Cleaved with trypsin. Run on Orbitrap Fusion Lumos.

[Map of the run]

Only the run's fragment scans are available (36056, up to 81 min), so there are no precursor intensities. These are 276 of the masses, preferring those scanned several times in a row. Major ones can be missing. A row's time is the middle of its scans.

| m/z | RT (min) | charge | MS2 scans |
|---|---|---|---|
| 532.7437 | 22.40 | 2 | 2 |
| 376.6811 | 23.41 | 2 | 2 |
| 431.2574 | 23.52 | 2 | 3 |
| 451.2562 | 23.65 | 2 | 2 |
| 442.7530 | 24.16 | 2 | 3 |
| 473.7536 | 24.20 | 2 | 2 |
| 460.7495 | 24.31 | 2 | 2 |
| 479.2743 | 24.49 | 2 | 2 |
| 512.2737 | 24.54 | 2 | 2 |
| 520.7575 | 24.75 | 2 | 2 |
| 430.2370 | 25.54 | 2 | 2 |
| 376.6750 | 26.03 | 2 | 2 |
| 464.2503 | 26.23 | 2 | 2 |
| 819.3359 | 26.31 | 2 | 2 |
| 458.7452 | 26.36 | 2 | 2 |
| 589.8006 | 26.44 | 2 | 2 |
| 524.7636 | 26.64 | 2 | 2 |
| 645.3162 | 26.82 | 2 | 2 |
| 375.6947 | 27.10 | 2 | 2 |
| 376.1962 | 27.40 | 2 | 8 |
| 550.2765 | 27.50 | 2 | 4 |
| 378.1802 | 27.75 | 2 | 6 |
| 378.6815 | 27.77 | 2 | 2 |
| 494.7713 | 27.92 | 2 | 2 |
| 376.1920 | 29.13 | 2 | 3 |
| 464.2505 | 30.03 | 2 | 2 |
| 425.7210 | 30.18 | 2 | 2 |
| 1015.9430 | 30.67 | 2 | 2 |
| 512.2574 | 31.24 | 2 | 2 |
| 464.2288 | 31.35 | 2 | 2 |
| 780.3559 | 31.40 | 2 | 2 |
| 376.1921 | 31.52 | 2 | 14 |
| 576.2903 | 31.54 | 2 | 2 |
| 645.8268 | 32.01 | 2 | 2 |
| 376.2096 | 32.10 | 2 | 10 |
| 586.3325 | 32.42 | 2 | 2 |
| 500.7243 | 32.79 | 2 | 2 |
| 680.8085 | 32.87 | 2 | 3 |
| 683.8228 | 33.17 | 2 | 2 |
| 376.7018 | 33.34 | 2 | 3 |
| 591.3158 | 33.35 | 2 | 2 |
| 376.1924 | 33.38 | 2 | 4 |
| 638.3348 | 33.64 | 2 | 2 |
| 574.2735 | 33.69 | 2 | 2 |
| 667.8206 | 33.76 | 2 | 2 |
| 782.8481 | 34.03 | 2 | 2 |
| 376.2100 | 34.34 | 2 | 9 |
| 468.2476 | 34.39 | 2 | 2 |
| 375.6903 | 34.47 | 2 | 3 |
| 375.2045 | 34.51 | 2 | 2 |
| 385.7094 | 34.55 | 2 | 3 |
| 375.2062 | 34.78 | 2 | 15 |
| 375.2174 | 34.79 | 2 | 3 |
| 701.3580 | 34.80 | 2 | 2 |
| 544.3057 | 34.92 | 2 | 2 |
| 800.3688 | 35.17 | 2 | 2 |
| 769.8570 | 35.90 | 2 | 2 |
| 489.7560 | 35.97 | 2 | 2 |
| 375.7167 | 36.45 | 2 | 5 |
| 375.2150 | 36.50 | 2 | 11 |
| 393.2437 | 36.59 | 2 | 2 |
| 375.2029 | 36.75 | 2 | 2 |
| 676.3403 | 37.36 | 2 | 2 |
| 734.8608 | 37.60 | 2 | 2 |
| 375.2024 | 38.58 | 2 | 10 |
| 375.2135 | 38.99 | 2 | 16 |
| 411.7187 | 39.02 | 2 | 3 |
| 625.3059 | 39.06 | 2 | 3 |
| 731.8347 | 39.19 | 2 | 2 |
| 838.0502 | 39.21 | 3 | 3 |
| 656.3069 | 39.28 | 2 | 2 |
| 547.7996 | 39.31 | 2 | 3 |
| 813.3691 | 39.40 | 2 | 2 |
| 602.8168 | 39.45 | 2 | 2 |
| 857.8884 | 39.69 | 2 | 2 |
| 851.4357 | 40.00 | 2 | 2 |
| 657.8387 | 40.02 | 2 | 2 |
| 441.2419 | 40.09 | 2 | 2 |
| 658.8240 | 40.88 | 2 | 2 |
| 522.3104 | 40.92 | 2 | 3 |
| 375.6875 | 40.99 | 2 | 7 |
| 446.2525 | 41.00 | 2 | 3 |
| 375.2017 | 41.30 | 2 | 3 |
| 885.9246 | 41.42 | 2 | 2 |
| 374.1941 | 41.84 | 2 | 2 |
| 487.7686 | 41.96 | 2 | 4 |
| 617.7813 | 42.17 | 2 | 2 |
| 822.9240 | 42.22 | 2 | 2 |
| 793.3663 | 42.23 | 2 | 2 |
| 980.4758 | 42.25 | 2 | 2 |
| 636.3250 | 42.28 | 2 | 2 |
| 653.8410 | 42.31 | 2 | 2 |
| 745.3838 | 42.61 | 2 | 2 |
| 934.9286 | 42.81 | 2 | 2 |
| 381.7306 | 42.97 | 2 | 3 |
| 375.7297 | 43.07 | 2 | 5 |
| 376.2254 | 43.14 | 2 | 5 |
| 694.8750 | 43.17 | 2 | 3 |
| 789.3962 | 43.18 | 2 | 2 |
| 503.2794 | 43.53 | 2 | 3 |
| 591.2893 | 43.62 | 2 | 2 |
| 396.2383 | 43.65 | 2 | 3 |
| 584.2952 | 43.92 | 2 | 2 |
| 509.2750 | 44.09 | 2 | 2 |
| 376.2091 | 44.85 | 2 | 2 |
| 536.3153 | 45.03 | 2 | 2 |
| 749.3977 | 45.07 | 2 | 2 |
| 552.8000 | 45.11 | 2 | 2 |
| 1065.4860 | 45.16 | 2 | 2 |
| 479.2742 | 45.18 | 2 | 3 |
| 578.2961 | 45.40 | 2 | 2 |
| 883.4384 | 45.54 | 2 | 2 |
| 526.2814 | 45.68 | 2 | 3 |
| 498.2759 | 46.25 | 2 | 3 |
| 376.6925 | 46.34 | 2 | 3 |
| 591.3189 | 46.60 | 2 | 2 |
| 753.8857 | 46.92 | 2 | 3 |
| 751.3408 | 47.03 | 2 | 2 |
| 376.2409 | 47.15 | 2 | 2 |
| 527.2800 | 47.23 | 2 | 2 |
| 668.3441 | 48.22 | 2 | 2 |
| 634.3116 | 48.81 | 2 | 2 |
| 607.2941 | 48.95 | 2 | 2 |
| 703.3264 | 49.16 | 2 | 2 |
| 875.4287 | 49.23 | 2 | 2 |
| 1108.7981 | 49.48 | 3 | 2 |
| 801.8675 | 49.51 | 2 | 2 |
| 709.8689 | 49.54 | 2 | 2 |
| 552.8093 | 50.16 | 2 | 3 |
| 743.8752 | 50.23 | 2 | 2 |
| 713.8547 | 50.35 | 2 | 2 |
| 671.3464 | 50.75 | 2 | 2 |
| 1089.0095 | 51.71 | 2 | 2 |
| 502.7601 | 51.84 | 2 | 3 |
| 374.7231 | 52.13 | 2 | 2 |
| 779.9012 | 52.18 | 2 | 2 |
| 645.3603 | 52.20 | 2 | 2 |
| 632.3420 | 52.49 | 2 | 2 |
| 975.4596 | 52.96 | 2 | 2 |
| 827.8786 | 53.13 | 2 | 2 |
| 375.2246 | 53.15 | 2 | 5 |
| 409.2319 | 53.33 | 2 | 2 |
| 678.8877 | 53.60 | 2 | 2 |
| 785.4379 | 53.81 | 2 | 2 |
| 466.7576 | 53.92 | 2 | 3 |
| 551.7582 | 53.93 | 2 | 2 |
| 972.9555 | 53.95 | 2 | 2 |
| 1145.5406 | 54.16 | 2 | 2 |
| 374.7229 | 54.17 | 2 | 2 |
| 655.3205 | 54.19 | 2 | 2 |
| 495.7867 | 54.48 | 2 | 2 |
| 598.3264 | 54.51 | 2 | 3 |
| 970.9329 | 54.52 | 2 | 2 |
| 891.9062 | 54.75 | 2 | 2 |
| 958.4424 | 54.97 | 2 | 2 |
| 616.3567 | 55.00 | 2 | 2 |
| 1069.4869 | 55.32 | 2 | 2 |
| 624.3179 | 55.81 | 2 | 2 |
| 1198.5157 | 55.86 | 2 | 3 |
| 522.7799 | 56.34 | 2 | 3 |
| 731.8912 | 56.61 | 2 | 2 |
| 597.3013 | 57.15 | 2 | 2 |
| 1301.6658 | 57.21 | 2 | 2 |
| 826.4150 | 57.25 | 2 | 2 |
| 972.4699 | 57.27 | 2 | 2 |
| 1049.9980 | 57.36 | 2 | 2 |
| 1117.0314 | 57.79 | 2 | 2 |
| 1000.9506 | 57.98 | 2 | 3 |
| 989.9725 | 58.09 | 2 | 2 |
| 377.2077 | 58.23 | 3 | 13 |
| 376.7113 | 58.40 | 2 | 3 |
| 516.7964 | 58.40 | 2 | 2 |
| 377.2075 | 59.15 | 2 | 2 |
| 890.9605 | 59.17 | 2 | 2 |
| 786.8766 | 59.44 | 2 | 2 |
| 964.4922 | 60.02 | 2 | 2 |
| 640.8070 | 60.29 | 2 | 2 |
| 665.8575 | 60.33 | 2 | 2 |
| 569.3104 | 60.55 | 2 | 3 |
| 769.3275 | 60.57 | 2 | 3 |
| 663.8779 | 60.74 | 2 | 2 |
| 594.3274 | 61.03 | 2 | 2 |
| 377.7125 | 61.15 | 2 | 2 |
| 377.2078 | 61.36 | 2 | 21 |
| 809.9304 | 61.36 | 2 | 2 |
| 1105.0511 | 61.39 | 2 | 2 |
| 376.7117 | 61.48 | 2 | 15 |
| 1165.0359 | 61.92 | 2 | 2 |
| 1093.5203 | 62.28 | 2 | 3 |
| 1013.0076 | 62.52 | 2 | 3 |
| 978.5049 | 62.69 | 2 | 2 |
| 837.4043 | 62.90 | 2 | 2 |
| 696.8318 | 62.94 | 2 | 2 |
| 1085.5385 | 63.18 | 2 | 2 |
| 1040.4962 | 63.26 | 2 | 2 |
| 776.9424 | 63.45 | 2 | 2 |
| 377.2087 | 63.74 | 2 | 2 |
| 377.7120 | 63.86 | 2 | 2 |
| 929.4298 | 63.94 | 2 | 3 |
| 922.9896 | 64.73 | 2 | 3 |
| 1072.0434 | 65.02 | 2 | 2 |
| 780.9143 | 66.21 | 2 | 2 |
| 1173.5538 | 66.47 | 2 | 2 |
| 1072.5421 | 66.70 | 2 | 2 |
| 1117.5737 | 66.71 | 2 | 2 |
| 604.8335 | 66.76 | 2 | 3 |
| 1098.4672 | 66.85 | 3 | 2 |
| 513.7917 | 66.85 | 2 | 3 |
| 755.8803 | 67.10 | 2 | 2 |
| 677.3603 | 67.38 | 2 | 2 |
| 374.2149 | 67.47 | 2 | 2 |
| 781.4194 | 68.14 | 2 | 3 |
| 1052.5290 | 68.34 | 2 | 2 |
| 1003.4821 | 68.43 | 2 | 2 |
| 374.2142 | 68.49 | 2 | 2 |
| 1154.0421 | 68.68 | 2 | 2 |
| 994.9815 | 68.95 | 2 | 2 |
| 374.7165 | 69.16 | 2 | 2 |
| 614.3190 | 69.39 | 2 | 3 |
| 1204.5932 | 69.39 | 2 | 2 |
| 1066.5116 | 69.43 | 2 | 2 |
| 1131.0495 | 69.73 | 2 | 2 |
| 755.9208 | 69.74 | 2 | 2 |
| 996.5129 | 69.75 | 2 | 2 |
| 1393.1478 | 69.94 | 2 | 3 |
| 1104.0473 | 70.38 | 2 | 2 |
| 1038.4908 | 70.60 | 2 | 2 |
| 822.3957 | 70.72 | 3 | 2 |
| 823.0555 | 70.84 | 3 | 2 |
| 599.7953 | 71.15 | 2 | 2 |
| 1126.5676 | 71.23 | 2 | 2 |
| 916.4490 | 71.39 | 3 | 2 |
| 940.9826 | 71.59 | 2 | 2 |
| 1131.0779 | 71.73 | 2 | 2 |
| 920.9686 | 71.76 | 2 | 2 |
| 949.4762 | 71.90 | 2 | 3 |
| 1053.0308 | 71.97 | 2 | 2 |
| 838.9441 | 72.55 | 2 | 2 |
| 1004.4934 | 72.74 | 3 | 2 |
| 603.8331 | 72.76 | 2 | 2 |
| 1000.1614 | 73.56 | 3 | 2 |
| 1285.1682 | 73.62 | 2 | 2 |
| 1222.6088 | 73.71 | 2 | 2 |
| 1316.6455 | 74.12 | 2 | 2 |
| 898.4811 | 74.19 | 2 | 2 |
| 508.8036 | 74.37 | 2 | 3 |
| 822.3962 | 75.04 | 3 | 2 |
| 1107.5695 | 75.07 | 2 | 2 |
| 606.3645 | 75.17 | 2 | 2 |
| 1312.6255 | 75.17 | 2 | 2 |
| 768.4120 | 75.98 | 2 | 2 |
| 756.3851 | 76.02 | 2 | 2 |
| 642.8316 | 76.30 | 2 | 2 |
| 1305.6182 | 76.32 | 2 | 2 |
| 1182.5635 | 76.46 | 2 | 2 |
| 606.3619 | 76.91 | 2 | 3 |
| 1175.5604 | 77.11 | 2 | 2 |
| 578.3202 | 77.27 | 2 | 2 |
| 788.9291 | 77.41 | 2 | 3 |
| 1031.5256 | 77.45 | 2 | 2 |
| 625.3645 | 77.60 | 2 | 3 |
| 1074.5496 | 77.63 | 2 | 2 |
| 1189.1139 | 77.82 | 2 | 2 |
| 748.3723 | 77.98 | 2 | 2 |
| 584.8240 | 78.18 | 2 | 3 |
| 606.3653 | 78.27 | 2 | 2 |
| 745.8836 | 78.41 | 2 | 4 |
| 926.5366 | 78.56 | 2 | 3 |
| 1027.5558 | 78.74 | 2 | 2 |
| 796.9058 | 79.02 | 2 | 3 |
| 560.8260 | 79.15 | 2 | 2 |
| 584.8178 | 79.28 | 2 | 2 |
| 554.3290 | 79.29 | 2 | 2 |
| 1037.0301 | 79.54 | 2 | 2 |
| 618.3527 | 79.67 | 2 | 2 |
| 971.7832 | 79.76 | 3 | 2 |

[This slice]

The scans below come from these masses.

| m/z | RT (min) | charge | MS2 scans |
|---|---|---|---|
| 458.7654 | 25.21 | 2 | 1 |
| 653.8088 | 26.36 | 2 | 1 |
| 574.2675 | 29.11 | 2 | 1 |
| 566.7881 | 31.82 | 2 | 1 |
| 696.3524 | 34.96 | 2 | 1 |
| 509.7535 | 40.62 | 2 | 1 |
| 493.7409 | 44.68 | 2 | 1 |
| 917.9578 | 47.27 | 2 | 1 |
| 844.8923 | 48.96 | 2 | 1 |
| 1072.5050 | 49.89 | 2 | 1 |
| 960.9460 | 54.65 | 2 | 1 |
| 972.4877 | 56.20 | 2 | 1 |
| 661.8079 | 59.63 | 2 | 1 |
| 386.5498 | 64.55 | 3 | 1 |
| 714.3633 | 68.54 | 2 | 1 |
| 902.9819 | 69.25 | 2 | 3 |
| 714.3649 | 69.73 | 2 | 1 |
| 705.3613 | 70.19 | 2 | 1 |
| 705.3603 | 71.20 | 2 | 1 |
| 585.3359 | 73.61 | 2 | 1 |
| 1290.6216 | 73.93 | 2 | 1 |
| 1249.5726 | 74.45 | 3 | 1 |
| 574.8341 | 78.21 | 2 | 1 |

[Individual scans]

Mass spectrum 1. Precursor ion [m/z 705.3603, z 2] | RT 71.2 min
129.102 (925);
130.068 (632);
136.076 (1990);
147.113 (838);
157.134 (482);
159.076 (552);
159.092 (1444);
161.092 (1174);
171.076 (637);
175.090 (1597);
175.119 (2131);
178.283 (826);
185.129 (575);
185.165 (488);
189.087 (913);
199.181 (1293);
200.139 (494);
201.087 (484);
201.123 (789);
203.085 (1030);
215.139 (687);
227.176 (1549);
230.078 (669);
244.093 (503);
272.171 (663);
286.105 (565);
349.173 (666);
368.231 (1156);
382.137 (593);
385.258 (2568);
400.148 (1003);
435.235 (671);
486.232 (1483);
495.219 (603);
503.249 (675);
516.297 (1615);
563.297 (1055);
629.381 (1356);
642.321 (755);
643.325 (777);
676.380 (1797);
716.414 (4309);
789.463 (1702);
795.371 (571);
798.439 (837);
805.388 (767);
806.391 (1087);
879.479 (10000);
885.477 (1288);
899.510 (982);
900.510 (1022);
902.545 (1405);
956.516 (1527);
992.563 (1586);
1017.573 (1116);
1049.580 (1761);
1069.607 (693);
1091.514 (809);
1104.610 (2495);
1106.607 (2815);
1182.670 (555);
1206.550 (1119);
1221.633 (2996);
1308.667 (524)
Likeliest peptide: TSDGGIYSLMPLR, 0.99
Peak annotations: 175.119 y1, 385.258 y3, 516.297 y4, 629.381 y5, 716.414 y6, 879.479 y7, 992.563 y8, 1049.580 y9, 1106.607 y10, 1221.633 y11, 1308.667 y12, 189.087 b2, 368.231 y3-17, 171.076 b2-18, 286.105 b3-18, 400.148 b5-18, 161.092 a2, 201.123 internal-SL, 230.078 internal-DGG, 136.076 immonium Y

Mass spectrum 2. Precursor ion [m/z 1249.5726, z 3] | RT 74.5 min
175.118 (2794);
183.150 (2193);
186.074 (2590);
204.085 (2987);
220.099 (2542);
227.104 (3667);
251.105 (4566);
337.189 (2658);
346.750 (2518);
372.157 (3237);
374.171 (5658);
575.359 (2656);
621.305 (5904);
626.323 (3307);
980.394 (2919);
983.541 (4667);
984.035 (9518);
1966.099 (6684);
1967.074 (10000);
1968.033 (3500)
Likeliest peptide: none found

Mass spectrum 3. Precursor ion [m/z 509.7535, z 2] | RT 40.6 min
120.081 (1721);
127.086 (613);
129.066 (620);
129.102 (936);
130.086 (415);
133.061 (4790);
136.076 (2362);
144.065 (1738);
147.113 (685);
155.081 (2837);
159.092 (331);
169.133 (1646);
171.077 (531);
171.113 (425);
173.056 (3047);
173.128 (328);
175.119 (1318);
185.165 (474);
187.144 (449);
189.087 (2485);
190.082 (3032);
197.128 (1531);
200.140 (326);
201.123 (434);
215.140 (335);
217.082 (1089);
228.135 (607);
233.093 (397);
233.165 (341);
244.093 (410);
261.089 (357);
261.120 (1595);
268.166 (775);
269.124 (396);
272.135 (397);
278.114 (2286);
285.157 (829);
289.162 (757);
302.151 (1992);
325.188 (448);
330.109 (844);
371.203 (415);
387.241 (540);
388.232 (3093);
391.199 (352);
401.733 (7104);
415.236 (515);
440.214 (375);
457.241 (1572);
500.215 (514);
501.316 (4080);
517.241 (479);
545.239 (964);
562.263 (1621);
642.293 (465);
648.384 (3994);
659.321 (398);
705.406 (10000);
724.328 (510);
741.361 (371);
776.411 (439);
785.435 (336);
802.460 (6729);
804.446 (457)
Likeliest peptide: YNLGNPVAGN, 0.99
Peak annotations: 133.061 y1, 190.082 y2, 261.120 y3, 457.241 y5, 278.114 b2, 391.199 b3, 562.263 b5, 659.321 b6, 173.056 y2-17, 244.093 y3-17, 440.214 y5-17, 261.089 b2-17, 545.239 b5-17, 642.293 b6-17, 741.361 b7-17, 228.135 internal-VAG, 268.166 internal-PVA, 269.124 internal-GNP, 285.157 internal-NLG, 325.188 internal-PVAG, 136.076 immonium Y

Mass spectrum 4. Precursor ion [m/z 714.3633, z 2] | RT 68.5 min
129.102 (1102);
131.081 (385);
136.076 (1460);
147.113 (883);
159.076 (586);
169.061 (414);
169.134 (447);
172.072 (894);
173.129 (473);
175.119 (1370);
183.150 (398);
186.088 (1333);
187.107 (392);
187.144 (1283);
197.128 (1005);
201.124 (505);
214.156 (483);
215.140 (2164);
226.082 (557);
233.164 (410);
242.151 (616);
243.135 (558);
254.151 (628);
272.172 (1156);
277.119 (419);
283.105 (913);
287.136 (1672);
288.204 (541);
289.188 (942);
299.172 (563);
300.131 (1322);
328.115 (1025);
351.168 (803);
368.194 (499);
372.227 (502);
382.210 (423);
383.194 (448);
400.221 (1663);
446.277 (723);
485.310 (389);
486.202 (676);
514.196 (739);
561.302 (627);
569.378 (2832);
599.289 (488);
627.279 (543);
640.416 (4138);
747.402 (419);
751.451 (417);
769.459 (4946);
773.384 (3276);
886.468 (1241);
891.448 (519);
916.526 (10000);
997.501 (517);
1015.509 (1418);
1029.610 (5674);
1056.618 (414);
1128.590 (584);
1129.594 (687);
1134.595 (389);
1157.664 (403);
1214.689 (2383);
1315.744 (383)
Likeliest peptide: GNQIELPDDWLK, 0.99
Peak annotations: 147.113 y1, 446.277 y3, 561.302 y4, 773.384 y6, 886.468 y7, 1015.509 y8, 1128.590 y9, 172.072 b2, 300.131 b3, 129.102 y1-18, 997.501 y8-18, 283.105 b3-17, 1129.594 y9 13C

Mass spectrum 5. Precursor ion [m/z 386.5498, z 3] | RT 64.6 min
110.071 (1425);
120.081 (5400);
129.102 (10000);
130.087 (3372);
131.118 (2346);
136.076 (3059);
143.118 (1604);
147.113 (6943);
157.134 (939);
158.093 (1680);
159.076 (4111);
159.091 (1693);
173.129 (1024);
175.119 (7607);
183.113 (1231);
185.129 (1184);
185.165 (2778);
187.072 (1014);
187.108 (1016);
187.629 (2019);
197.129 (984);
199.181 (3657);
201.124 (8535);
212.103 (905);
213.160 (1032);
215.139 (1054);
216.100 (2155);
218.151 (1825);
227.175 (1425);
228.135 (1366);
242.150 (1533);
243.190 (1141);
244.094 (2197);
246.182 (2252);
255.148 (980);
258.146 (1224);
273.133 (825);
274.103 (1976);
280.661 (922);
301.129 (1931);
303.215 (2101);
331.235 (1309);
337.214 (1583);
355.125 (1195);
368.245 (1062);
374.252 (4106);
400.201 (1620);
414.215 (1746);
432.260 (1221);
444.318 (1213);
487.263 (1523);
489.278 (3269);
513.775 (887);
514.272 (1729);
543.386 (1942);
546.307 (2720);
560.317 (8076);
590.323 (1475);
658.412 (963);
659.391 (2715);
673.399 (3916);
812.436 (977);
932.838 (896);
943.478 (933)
Likeliest peptide: LQNELADAKR, 0.99
Peak annotations: 175.119 y1, 303.215 y2, 374.252 y3, 187.629 y3(2+), 489.278 y4, 560.317 y5, 280.661 y5(2+), 673.399 y6, 242.150 b2, 158.093 y1-17, 513.775 y9-18(2+)

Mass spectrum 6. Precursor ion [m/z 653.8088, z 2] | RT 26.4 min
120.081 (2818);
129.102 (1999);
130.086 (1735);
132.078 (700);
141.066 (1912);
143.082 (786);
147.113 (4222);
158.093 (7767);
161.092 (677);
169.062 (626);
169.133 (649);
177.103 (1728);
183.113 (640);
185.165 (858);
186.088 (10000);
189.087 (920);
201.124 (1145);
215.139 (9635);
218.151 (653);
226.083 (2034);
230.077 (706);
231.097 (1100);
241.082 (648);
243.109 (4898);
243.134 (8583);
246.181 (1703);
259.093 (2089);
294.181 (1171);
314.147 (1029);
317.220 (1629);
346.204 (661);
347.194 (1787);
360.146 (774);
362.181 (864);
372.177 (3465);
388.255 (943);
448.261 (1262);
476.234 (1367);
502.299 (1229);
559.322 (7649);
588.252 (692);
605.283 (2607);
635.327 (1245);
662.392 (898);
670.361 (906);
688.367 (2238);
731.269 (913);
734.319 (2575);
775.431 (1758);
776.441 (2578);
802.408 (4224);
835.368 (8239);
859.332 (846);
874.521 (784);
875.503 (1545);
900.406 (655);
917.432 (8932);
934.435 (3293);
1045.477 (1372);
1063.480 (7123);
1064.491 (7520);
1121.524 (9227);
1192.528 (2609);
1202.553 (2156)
Likeliest peptide: NAGFDNEGGGAAVK, 0.99
Peak annotations: 147.113 y1, 246.181 y2, 317.220 y3, 388.255 y4, 502.299 y6, 559.322 y7, 688.367 y8, 802.408 y9, 917.432 y10, 1121.524 y12, 186.088 b2, 243.109 b3, 129.102 y1-18, 130.086 y1-17, 900.406 y10-17, 169.062 b2-17, 226.083 b3-17, 731.269 b7-17, 158.093 a2, 143.082 internal-AA, 230.077 internal-DN, 120.081 immonium F

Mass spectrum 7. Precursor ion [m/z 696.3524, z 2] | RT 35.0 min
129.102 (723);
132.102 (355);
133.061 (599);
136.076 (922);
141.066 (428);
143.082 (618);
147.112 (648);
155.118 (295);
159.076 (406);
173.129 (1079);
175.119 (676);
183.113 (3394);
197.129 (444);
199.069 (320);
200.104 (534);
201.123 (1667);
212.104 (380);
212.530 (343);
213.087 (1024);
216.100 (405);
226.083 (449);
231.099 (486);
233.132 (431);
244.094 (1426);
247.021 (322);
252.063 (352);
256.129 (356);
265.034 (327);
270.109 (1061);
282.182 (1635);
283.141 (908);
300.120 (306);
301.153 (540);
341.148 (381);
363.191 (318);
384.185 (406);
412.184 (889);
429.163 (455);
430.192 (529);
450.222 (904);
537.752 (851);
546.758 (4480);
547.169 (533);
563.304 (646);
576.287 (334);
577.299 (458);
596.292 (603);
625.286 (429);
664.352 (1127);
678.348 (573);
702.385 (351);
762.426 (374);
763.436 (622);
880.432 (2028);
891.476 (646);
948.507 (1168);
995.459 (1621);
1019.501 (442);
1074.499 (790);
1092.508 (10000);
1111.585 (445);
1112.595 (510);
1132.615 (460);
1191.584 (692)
Likeliest peptide: VTVPDSETLSSEK, 0.99
Peak annotations: 147.112 y1, 363.191 y3, 450.222 y4, 563.304 y5, 664.352 y6, 880.432 y8, 995.459 y9, 1092.508 y10, 546.758 y10(2+), 1191.584 y11, 596.292 y11(2+), 201.123 b2, 129.102 y1-18, 1074.499 y10-18, 537.752 y10-18(2+), 183.113 b2-18, 282.182 b3-18, 173.129 a2, 197.129 internal-VP, 213.087 internal-PD, 231.099 internal-ET, 300.120 internal-PDS, 429.163 internal-PDSE

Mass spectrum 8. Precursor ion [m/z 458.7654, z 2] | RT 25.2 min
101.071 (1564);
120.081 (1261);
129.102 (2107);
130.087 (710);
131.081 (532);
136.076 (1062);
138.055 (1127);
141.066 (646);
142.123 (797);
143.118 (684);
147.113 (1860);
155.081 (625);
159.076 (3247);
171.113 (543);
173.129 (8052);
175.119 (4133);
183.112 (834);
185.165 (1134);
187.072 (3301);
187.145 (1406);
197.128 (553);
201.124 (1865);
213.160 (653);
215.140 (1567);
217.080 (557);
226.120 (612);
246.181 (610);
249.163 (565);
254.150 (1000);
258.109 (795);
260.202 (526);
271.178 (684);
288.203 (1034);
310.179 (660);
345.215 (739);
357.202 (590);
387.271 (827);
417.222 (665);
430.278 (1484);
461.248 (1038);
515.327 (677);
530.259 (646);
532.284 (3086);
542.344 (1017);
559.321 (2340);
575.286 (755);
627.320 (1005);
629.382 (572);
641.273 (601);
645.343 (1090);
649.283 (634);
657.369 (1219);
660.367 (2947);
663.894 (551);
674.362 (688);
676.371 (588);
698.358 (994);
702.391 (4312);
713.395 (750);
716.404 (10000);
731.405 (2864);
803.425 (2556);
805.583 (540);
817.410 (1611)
Likeliest peptide: TVSNQVIR, 0.90
Peak annotations: 175.119 y1, 288.203 y2, 387.271 y3, 515.327 y4, 629.382 y5, 716.404 y6, 201.124 b2, 530.259 b5, 271.178 y2-17, 183.112 b2-18, 173.129 a2, 101.071 immonium Q

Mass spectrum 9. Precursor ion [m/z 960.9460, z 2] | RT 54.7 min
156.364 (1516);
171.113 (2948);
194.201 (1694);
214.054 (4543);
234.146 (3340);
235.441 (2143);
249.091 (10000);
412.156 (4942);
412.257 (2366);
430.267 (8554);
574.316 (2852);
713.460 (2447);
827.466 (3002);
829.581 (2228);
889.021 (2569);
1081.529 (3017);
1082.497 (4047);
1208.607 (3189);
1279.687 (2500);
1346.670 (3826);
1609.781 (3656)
Likeliest peptide: TM[Oxidation]YVMAFSM[Oxidation]GPVGSPVSK, 0.90
Peak annotations: 234.146 y2, 430.267 y4, 574.316 y6, 827.466 y9, 1208.607 y12, 249.091 b2, 412.156 b3, 412.257 y4-18

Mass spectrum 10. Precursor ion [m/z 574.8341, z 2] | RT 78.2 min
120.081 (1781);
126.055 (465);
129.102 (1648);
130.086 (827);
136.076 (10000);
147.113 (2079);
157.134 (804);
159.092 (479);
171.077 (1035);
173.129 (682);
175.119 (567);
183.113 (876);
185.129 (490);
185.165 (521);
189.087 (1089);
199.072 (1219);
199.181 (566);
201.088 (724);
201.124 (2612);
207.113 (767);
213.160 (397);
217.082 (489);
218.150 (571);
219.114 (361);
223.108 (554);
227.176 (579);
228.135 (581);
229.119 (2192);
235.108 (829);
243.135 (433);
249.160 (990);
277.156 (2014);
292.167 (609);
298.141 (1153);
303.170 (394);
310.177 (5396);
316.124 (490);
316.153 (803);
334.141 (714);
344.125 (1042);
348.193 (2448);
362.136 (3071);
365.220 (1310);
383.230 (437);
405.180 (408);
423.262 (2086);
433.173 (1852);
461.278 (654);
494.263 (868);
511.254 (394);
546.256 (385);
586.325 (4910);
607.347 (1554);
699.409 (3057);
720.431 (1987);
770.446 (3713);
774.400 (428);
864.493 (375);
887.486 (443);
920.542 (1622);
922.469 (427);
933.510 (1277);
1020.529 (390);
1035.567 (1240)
Likeliest peptide: LDSLLLEFAK, 0.99
Peak annotations: 147.113 y1, 218.150 y2, 365.220 y3, 494.263 y4, 607.347 y5, 720.431 y6, 920.542 y8, 1035.567 y9, 229.119 b2, 316.153 b3, 129.102 y1-18, 130.086 y1-17, 348.193 y3-17, 298.141 b3-18, 201.124 a2, 120.081 immonium F

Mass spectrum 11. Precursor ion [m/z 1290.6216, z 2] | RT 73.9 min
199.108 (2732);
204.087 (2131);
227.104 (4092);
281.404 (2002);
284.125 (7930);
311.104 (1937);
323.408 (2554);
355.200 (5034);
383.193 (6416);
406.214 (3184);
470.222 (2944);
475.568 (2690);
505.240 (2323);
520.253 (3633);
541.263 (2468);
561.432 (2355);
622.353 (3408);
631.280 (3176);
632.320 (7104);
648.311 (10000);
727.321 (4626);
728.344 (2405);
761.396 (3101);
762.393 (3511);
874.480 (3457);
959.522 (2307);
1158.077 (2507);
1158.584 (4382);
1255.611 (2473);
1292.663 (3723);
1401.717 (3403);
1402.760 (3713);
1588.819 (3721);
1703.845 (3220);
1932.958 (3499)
Likeliest peptide: unidentified

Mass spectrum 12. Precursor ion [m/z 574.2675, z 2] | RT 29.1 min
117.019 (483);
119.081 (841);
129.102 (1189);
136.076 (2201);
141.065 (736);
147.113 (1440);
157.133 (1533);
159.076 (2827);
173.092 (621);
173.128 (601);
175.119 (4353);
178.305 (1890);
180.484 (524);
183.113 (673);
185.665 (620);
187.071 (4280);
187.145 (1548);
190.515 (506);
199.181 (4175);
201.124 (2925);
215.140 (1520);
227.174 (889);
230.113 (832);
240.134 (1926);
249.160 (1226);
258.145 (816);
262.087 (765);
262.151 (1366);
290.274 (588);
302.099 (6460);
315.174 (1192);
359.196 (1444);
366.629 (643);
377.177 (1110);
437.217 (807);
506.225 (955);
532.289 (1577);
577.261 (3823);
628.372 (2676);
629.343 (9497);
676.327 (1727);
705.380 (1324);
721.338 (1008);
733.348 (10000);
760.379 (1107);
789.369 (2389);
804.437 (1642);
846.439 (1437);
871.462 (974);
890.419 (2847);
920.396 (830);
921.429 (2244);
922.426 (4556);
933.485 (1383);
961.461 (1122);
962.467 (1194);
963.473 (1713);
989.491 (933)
Likeliest peptide: DADIGVAESN[Deamidated]R, 0.98
Peak annotations: 175.119 y1, 377.177 y3, 506.225 y4, 577.261 y5, 676.327 y6, 733.348 y7, 846.439 y8, 961.461 y9, 187.071 b2, 302.099 b3, 159.076 a2, 962.467 y9 13C

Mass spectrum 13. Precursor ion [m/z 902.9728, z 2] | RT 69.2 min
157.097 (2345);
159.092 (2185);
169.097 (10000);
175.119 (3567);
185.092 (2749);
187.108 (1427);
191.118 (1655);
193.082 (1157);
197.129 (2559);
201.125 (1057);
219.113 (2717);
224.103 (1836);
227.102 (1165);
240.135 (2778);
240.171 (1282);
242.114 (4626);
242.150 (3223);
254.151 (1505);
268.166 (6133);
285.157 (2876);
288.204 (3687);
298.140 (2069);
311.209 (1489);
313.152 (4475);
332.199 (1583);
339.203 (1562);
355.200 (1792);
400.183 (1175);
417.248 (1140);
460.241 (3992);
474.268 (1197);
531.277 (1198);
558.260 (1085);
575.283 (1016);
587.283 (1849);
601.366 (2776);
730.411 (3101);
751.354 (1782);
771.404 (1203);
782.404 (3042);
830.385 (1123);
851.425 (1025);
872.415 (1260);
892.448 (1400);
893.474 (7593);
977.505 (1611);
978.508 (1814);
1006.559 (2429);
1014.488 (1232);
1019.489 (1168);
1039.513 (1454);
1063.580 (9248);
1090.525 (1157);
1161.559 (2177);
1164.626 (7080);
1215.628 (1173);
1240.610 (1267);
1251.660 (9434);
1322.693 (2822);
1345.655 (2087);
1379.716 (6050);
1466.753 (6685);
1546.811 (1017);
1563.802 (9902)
Likeliest peptide: AAVPSGASTGIYEALELR, 0.90
Peak annotations: 175.119 y1, 288.204 y2, 417.248 y3, 601.366 y5, 730.411 y6, 893.474 y7, 1006.559 y8, 1063.580 y9, 1164.626 y10, 1251.660 y11, 1322.693 y12, 1379.716 y13, 1466.753 y14, 1563.802 y15, 782.404 y15(2+), 242.150 b3, 339.203 b4, 311.209 a4, 157.097 internal-PS-28, 185.092 internal-PS, 197.129 internal-VP, 224.103 internal-PSG-18, 242.114 internal-PSG, 268.166 internal-AVP, 313.152 internal-PSGA, 355.200 internal-AVPS, 400.183 internal-PSGAS

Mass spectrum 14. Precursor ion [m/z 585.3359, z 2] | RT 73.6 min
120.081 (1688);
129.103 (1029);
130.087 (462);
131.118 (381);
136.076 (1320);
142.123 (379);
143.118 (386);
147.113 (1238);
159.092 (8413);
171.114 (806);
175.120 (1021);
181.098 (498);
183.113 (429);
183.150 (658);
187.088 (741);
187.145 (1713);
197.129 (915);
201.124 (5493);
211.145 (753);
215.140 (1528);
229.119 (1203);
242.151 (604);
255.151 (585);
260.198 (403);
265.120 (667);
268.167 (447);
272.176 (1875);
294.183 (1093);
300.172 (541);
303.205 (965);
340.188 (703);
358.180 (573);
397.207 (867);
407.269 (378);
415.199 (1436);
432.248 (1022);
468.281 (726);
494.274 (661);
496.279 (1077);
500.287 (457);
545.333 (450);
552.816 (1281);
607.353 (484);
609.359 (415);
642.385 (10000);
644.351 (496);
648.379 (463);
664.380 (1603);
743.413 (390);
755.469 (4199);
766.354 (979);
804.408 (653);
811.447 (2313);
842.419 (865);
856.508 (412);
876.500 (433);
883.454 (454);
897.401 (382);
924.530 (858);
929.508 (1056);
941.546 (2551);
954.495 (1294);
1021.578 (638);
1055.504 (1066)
Likeliest peptide: DLWLPLEGVK, 0.99
Peak annotations: 147.113 y1, 303.205 y3, 432.248 y4, 545.333 y5, 642.385 y6, 755.469 y7, 941.546 y8, 229.119 b2, 415.199 b3, 129.103 y1-18, 130.087 y1-17, 924.530 y8-17, 201.124 a2, 183.150 internal-LP-28, 211.145 internal-LP, 272.176 internal-LW-28, 300.172 internal-LW, 340.188 internal-PLE, 397.207 internal-PLEG, 496.279 internal-PLEGV, 159.092 immonium W

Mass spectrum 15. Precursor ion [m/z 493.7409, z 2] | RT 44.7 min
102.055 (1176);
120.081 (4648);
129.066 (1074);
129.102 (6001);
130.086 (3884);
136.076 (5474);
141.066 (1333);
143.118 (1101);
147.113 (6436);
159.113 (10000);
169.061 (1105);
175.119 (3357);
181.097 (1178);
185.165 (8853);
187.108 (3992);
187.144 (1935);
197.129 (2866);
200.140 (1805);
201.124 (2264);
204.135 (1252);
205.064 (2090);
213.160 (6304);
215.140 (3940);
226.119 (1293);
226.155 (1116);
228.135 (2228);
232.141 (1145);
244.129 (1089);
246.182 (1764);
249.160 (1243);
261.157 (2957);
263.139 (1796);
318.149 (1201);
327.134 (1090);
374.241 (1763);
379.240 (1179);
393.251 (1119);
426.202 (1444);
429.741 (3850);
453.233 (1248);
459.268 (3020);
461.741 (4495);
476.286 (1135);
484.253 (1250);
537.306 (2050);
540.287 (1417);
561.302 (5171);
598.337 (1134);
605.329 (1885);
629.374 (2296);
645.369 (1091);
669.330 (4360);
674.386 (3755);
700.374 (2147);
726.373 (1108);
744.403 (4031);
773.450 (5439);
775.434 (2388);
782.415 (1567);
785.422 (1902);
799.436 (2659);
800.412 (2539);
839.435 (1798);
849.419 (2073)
Likeliest peptide: M[Oxidation]GLEM[Oxidation]FVK, 0.99
Peak annotations: 147.113 y1, 246.182 y2, 393.251 y3, 540.287 y4, 669.330 y5, 782.415 y6, 839.435 y7, 205.064 b2, 318.149 b3, 129.102 y1-18, 130.086 y1-17, 476.286 y4-64, 605.329 y5-64, 775.434 y7-64, 141.066 b2-64, 461.741 precursor-64(2+), 102.055 immonium E, 120.081 immonium F

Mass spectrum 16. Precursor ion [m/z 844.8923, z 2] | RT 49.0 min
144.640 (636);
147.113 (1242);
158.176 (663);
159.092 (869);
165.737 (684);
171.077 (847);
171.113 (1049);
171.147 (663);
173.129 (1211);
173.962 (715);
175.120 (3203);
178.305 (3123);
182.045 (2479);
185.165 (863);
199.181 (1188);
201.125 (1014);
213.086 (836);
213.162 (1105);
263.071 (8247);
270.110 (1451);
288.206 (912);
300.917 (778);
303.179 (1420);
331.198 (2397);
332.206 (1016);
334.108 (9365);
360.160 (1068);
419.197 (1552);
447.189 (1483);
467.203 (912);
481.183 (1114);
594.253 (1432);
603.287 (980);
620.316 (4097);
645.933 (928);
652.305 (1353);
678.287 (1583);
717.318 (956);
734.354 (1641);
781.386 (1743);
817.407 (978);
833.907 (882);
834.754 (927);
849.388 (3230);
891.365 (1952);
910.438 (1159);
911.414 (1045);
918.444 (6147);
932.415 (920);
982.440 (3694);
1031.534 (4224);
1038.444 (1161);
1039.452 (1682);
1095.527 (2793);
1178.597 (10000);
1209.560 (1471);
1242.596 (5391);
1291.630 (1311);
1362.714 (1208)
Likeliest peptide: DM[Oxidation]AIFITM[Oxidation]NPGYAGR, 0.99
Peak annotations: 175.120 y1, 303.179 y3, 620.316 y6, 734.354 y7, 982.440 y9, 1095.527 y10, 1242.596 y11, 263.071 b2, 334.108 b3, 447.189 b4, 603.287 y6-17, 918.444 y9-64, 1031.534 y10-64, 1178.597 y11-64, 1362.714 y13-64, 270.110 b3-64, 419.197 a4

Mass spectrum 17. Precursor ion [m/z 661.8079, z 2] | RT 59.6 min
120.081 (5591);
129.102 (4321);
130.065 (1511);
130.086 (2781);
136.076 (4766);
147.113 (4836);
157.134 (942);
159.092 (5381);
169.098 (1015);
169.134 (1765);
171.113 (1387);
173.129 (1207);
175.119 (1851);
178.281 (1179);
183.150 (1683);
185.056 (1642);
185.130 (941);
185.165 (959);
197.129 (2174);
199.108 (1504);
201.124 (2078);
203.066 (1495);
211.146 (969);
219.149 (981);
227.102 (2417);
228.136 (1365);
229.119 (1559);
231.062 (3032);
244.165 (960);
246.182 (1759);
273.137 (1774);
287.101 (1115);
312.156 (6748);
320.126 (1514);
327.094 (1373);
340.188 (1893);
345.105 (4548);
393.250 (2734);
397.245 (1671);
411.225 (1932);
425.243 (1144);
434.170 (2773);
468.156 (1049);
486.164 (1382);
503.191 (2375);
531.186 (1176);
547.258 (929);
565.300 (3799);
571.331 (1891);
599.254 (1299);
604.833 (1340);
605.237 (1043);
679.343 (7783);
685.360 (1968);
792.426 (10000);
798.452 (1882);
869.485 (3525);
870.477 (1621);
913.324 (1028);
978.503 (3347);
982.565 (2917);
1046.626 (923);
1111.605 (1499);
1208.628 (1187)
Likeliest peptide: DDNWLNGDFVK, 0.99
Peak annotations: 147.113 y1, 246.182 y2, 393.250 y3, 565.300 y5, 679.343 y6, 792.426 y7, 978.503 y8, 231.062 b2, 345.105 b3, 531.186 b4, 129.102 y1-18, 130.086 y1-17, 327.094 b3-18, 203.066 a2, 503.191 a4, 228.136 internal-LN, 287.101 internal-NGD, 320.126 internal-GDF, 434.170 internal-NGDF, 120.081 immonium F, 159.092 immonium W

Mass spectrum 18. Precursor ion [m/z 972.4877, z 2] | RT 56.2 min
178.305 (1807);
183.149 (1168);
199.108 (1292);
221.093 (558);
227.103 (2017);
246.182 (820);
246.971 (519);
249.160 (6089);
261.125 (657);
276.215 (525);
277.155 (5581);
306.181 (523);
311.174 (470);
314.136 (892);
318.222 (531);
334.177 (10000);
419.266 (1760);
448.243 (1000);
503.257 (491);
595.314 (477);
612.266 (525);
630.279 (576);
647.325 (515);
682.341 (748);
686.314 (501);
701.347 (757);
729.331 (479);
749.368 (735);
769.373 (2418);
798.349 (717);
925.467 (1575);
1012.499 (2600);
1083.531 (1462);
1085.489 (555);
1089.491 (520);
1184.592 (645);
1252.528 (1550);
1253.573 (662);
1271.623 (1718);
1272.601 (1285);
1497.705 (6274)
Likeliest peptide: LYGIPESTASGVSSFSDVK, 0.99
Peak annotations: 246.182 y2, 448.243 y4, 595.314 y5, 682.341 y6, 769.373 y7, 925.467 y9, 1012.499 y10, 1083.531 y11, 1184.592 y12, 1271.623 y13, 1497.705 y15, 749.368 y15(2+), 277.155 b2, 334.177 b3, 249.160 a2, 306.181 a3, 199.108 internal-PE-28, 221.093 internal-YG, 227.103 internal-PE, 314.136 internal-PES

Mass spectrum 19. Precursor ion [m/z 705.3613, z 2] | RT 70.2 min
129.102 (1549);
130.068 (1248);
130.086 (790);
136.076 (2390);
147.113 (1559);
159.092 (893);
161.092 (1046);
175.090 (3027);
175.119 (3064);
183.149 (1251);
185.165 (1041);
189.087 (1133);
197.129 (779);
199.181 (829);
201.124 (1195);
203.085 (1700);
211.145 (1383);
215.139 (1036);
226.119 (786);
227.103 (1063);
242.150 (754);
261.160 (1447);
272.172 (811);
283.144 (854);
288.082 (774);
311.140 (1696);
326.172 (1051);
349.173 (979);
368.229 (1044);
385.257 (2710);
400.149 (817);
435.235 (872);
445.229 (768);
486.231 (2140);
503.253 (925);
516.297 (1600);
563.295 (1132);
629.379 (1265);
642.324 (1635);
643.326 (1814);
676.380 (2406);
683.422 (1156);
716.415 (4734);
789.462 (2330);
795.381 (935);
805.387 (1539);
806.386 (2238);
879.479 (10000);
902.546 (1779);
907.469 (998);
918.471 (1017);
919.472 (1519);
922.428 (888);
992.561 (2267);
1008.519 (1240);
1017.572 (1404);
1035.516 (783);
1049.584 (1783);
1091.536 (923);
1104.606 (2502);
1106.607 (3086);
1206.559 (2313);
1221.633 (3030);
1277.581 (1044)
Same precursor as scan 1. The peaks in common include that scan's y4, y5, y6, y7, y8, y9, y10 and y11.
Likeliest peptide: TSDGGIYSLMPLR, 0.99
Peak annotations: 175.119 y1, 385.257 y3, 516.297 y4, 629.379 y5, 716.415 y6, 879.479 y7, 992.561 y8, 1049.584 y9, 1106.607 y10, 1221.633 y11, 189.087 b2, 368.229 y3-17, 400.149 b5-18, 161.092 a2, 136.076 immonium Y

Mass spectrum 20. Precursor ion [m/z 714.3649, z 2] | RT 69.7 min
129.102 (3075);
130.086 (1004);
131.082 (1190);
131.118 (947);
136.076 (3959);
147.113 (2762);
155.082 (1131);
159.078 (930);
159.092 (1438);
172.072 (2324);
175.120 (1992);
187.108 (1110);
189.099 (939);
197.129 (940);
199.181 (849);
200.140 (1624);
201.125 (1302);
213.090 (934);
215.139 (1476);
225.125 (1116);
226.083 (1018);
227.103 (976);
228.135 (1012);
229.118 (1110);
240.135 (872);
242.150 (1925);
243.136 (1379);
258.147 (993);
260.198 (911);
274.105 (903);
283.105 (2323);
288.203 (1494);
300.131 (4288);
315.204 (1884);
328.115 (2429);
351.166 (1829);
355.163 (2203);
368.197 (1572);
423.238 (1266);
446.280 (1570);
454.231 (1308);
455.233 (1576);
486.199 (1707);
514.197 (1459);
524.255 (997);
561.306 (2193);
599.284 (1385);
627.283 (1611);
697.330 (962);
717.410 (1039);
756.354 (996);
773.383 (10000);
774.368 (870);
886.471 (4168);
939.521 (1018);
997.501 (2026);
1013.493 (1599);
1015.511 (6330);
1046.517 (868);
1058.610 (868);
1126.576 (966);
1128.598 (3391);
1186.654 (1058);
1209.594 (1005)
The same precursor as scan 4. Recurring here: scan 4's b3, y1, y3, y4, y6, y7, y8 and y9.
Likeliest peptide: GNQIELPDDWLK, 0.99
Peak annotations: 147.113 y1, 260.198 y2, 446.280 y3, 561.306 y4, 773.383 y6, 886.471 y7, 1015.511 y8, 1128.598 y9, 172.072 b2, 300.131 b3, 129.102 y1-18, 130.086 y1-17, 756.354 y6-17, 997.501 y8-18, 283.105 b3-17, 213.090 internal-PD, 215.139 internal-IE-28, 225.125 internal-IE-18, 242.150 internal-QI, 243.136 internal-IE, 328.115 internal-PDD, 514.197 internal-PDDW, 627.283 internal-PDDWL, 159.092 immonium W

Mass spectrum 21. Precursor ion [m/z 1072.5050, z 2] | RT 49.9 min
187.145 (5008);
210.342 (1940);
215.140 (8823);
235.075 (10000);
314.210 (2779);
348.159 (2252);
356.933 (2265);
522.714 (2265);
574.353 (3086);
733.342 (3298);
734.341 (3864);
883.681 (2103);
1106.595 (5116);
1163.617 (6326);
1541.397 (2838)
Likeliest peptide: SM[Oxidation]IEAGNDFGPGTNYGSALVK, 0.90
Peak annotations: 574.353 y6, 1106.595 y11, 1163.617 y12, 235.075 b2, 348.159 b3

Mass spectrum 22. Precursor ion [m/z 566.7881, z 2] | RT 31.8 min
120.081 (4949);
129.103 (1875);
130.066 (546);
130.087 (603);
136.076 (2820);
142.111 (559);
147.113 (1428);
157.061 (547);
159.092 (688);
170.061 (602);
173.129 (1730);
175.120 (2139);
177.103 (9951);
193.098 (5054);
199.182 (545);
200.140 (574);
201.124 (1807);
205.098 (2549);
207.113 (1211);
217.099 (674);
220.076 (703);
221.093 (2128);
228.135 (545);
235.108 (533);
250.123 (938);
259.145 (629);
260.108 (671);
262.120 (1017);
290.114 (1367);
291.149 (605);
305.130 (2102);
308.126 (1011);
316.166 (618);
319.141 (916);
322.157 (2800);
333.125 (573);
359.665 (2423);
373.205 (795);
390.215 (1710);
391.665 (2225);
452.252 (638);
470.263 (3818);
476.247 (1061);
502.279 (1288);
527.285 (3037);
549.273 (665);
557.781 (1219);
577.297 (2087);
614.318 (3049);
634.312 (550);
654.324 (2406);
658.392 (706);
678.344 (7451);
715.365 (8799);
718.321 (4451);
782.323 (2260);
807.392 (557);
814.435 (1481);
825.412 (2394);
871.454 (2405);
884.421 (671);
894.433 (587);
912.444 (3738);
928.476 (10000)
Likeliest peptide: GFGGVTSGPPEK, 0.99
Peak annotations: 147.113 y1, 470.263 y4, 527.285 y5, 614.318 y6, 715.365 y7, 814.435 y8, 871.454 y9, 928.476 y10, 205.098 b2, 262.120 b3, 319.141 b4, 129.103 y1-18, 130.087 y1-17, 452.252 y4-18, 177.103 a2, 291.149 a4, 557.781 precursor-18(2+), 173.129 internal-VT-28, 201.124 internal-VT, 120.081 immonium F

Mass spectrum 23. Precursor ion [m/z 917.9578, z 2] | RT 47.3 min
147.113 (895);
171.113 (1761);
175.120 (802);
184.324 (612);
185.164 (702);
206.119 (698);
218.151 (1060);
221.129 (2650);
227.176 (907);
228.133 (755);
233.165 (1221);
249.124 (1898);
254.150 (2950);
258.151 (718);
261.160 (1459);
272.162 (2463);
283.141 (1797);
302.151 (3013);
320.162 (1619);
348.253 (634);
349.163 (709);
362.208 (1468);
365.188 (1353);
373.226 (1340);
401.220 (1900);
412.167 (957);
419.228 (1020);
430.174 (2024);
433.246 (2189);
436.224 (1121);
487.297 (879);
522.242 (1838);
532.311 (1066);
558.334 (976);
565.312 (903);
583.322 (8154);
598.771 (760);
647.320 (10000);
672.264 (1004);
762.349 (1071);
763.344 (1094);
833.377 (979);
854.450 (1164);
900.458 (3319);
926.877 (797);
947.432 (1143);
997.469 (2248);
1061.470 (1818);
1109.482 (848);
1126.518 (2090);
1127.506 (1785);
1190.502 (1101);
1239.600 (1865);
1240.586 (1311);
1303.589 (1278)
Likeliest peptide: VATFLLENNAN[Deamidated]PNAM[Oxidation]AK, 0.98
Peak annotations: 147.113 y1, 218.151 y2, 365.188 y3, 436.224 y4, 647.320 y6, 762.349 y7, 833.377 y8, 947.432 y9, 1061.470 y10, 1190.502 y11, 1303.589 y12, 171.113 b2, 272.162 b3, 419.228 b4, 532.311 b5, 583.322 y6-64, 997.469 y10-64, 1126.518 y11-64, 1239.600 y12-64, 254.150 b3-18, 401.220 b4-18, 283.141 internal-PNA, 302.151 internal-ATF-18, 320.162 internal-ATF, 362.208 internal-TFL, 430.174 internal-PNAM[Oxidation], 433.246 internal-ATFL

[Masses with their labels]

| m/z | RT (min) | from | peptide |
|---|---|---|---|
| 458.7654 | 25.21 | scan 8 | TVSNQVIR |
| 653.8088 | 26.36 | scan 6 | NAGFDNEGGGAAVK |
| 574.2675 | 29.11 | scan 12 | DADIGVAESN[Deamidated]R |
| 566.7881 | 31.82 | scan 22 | GFGGVTSGPPEK |
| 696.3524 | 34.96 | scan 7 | VTVPDSETLSSEK |
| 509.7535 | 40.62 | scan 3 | YNLGNPVAGN |
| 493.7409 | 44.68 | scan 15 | M[Oxidation]GLEM[Oxidation]FVK |
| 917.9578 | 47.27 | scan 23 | VATFLLENNAN[Deamidated]PNAM[Oxidation]AK |
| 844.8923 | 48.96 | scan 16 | DM[Oxidation]AIFITM[Oxidation]NPGYAGR |
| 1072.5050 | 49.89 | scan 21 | SM[Oxidation]IEAGNDFGPGTNYGSALVK |
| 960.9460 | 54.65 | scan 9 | TM[Oxidation]YVMAFSM[Oxidation]GPVGSPVSK |
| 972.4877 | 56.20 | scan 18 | LYGIPESTASGVSSFSDVK |
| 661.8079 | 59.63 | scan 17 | DDNWLNGDFVK |
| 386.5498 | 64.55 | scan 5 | LQNELADAKR |
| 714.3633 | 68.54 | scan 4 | GNQIELPDDWLK |
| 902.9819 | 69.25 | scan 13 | AAVPSGASTGIYEALELR |
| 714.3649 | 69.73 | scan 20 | GNQIELPDDWLK |
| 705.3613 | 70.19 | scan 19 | TSDGGIYSLMPLR |
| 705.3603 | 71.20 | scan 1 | TSDGGIYSLMPLR |
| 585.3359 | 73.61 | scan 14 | DLWLPLEGVK |
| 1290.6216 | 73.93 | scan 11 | unassigned |
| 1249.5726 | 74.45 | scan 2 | unassigned |
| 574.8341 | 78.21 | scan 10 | LDSLLLEFAK |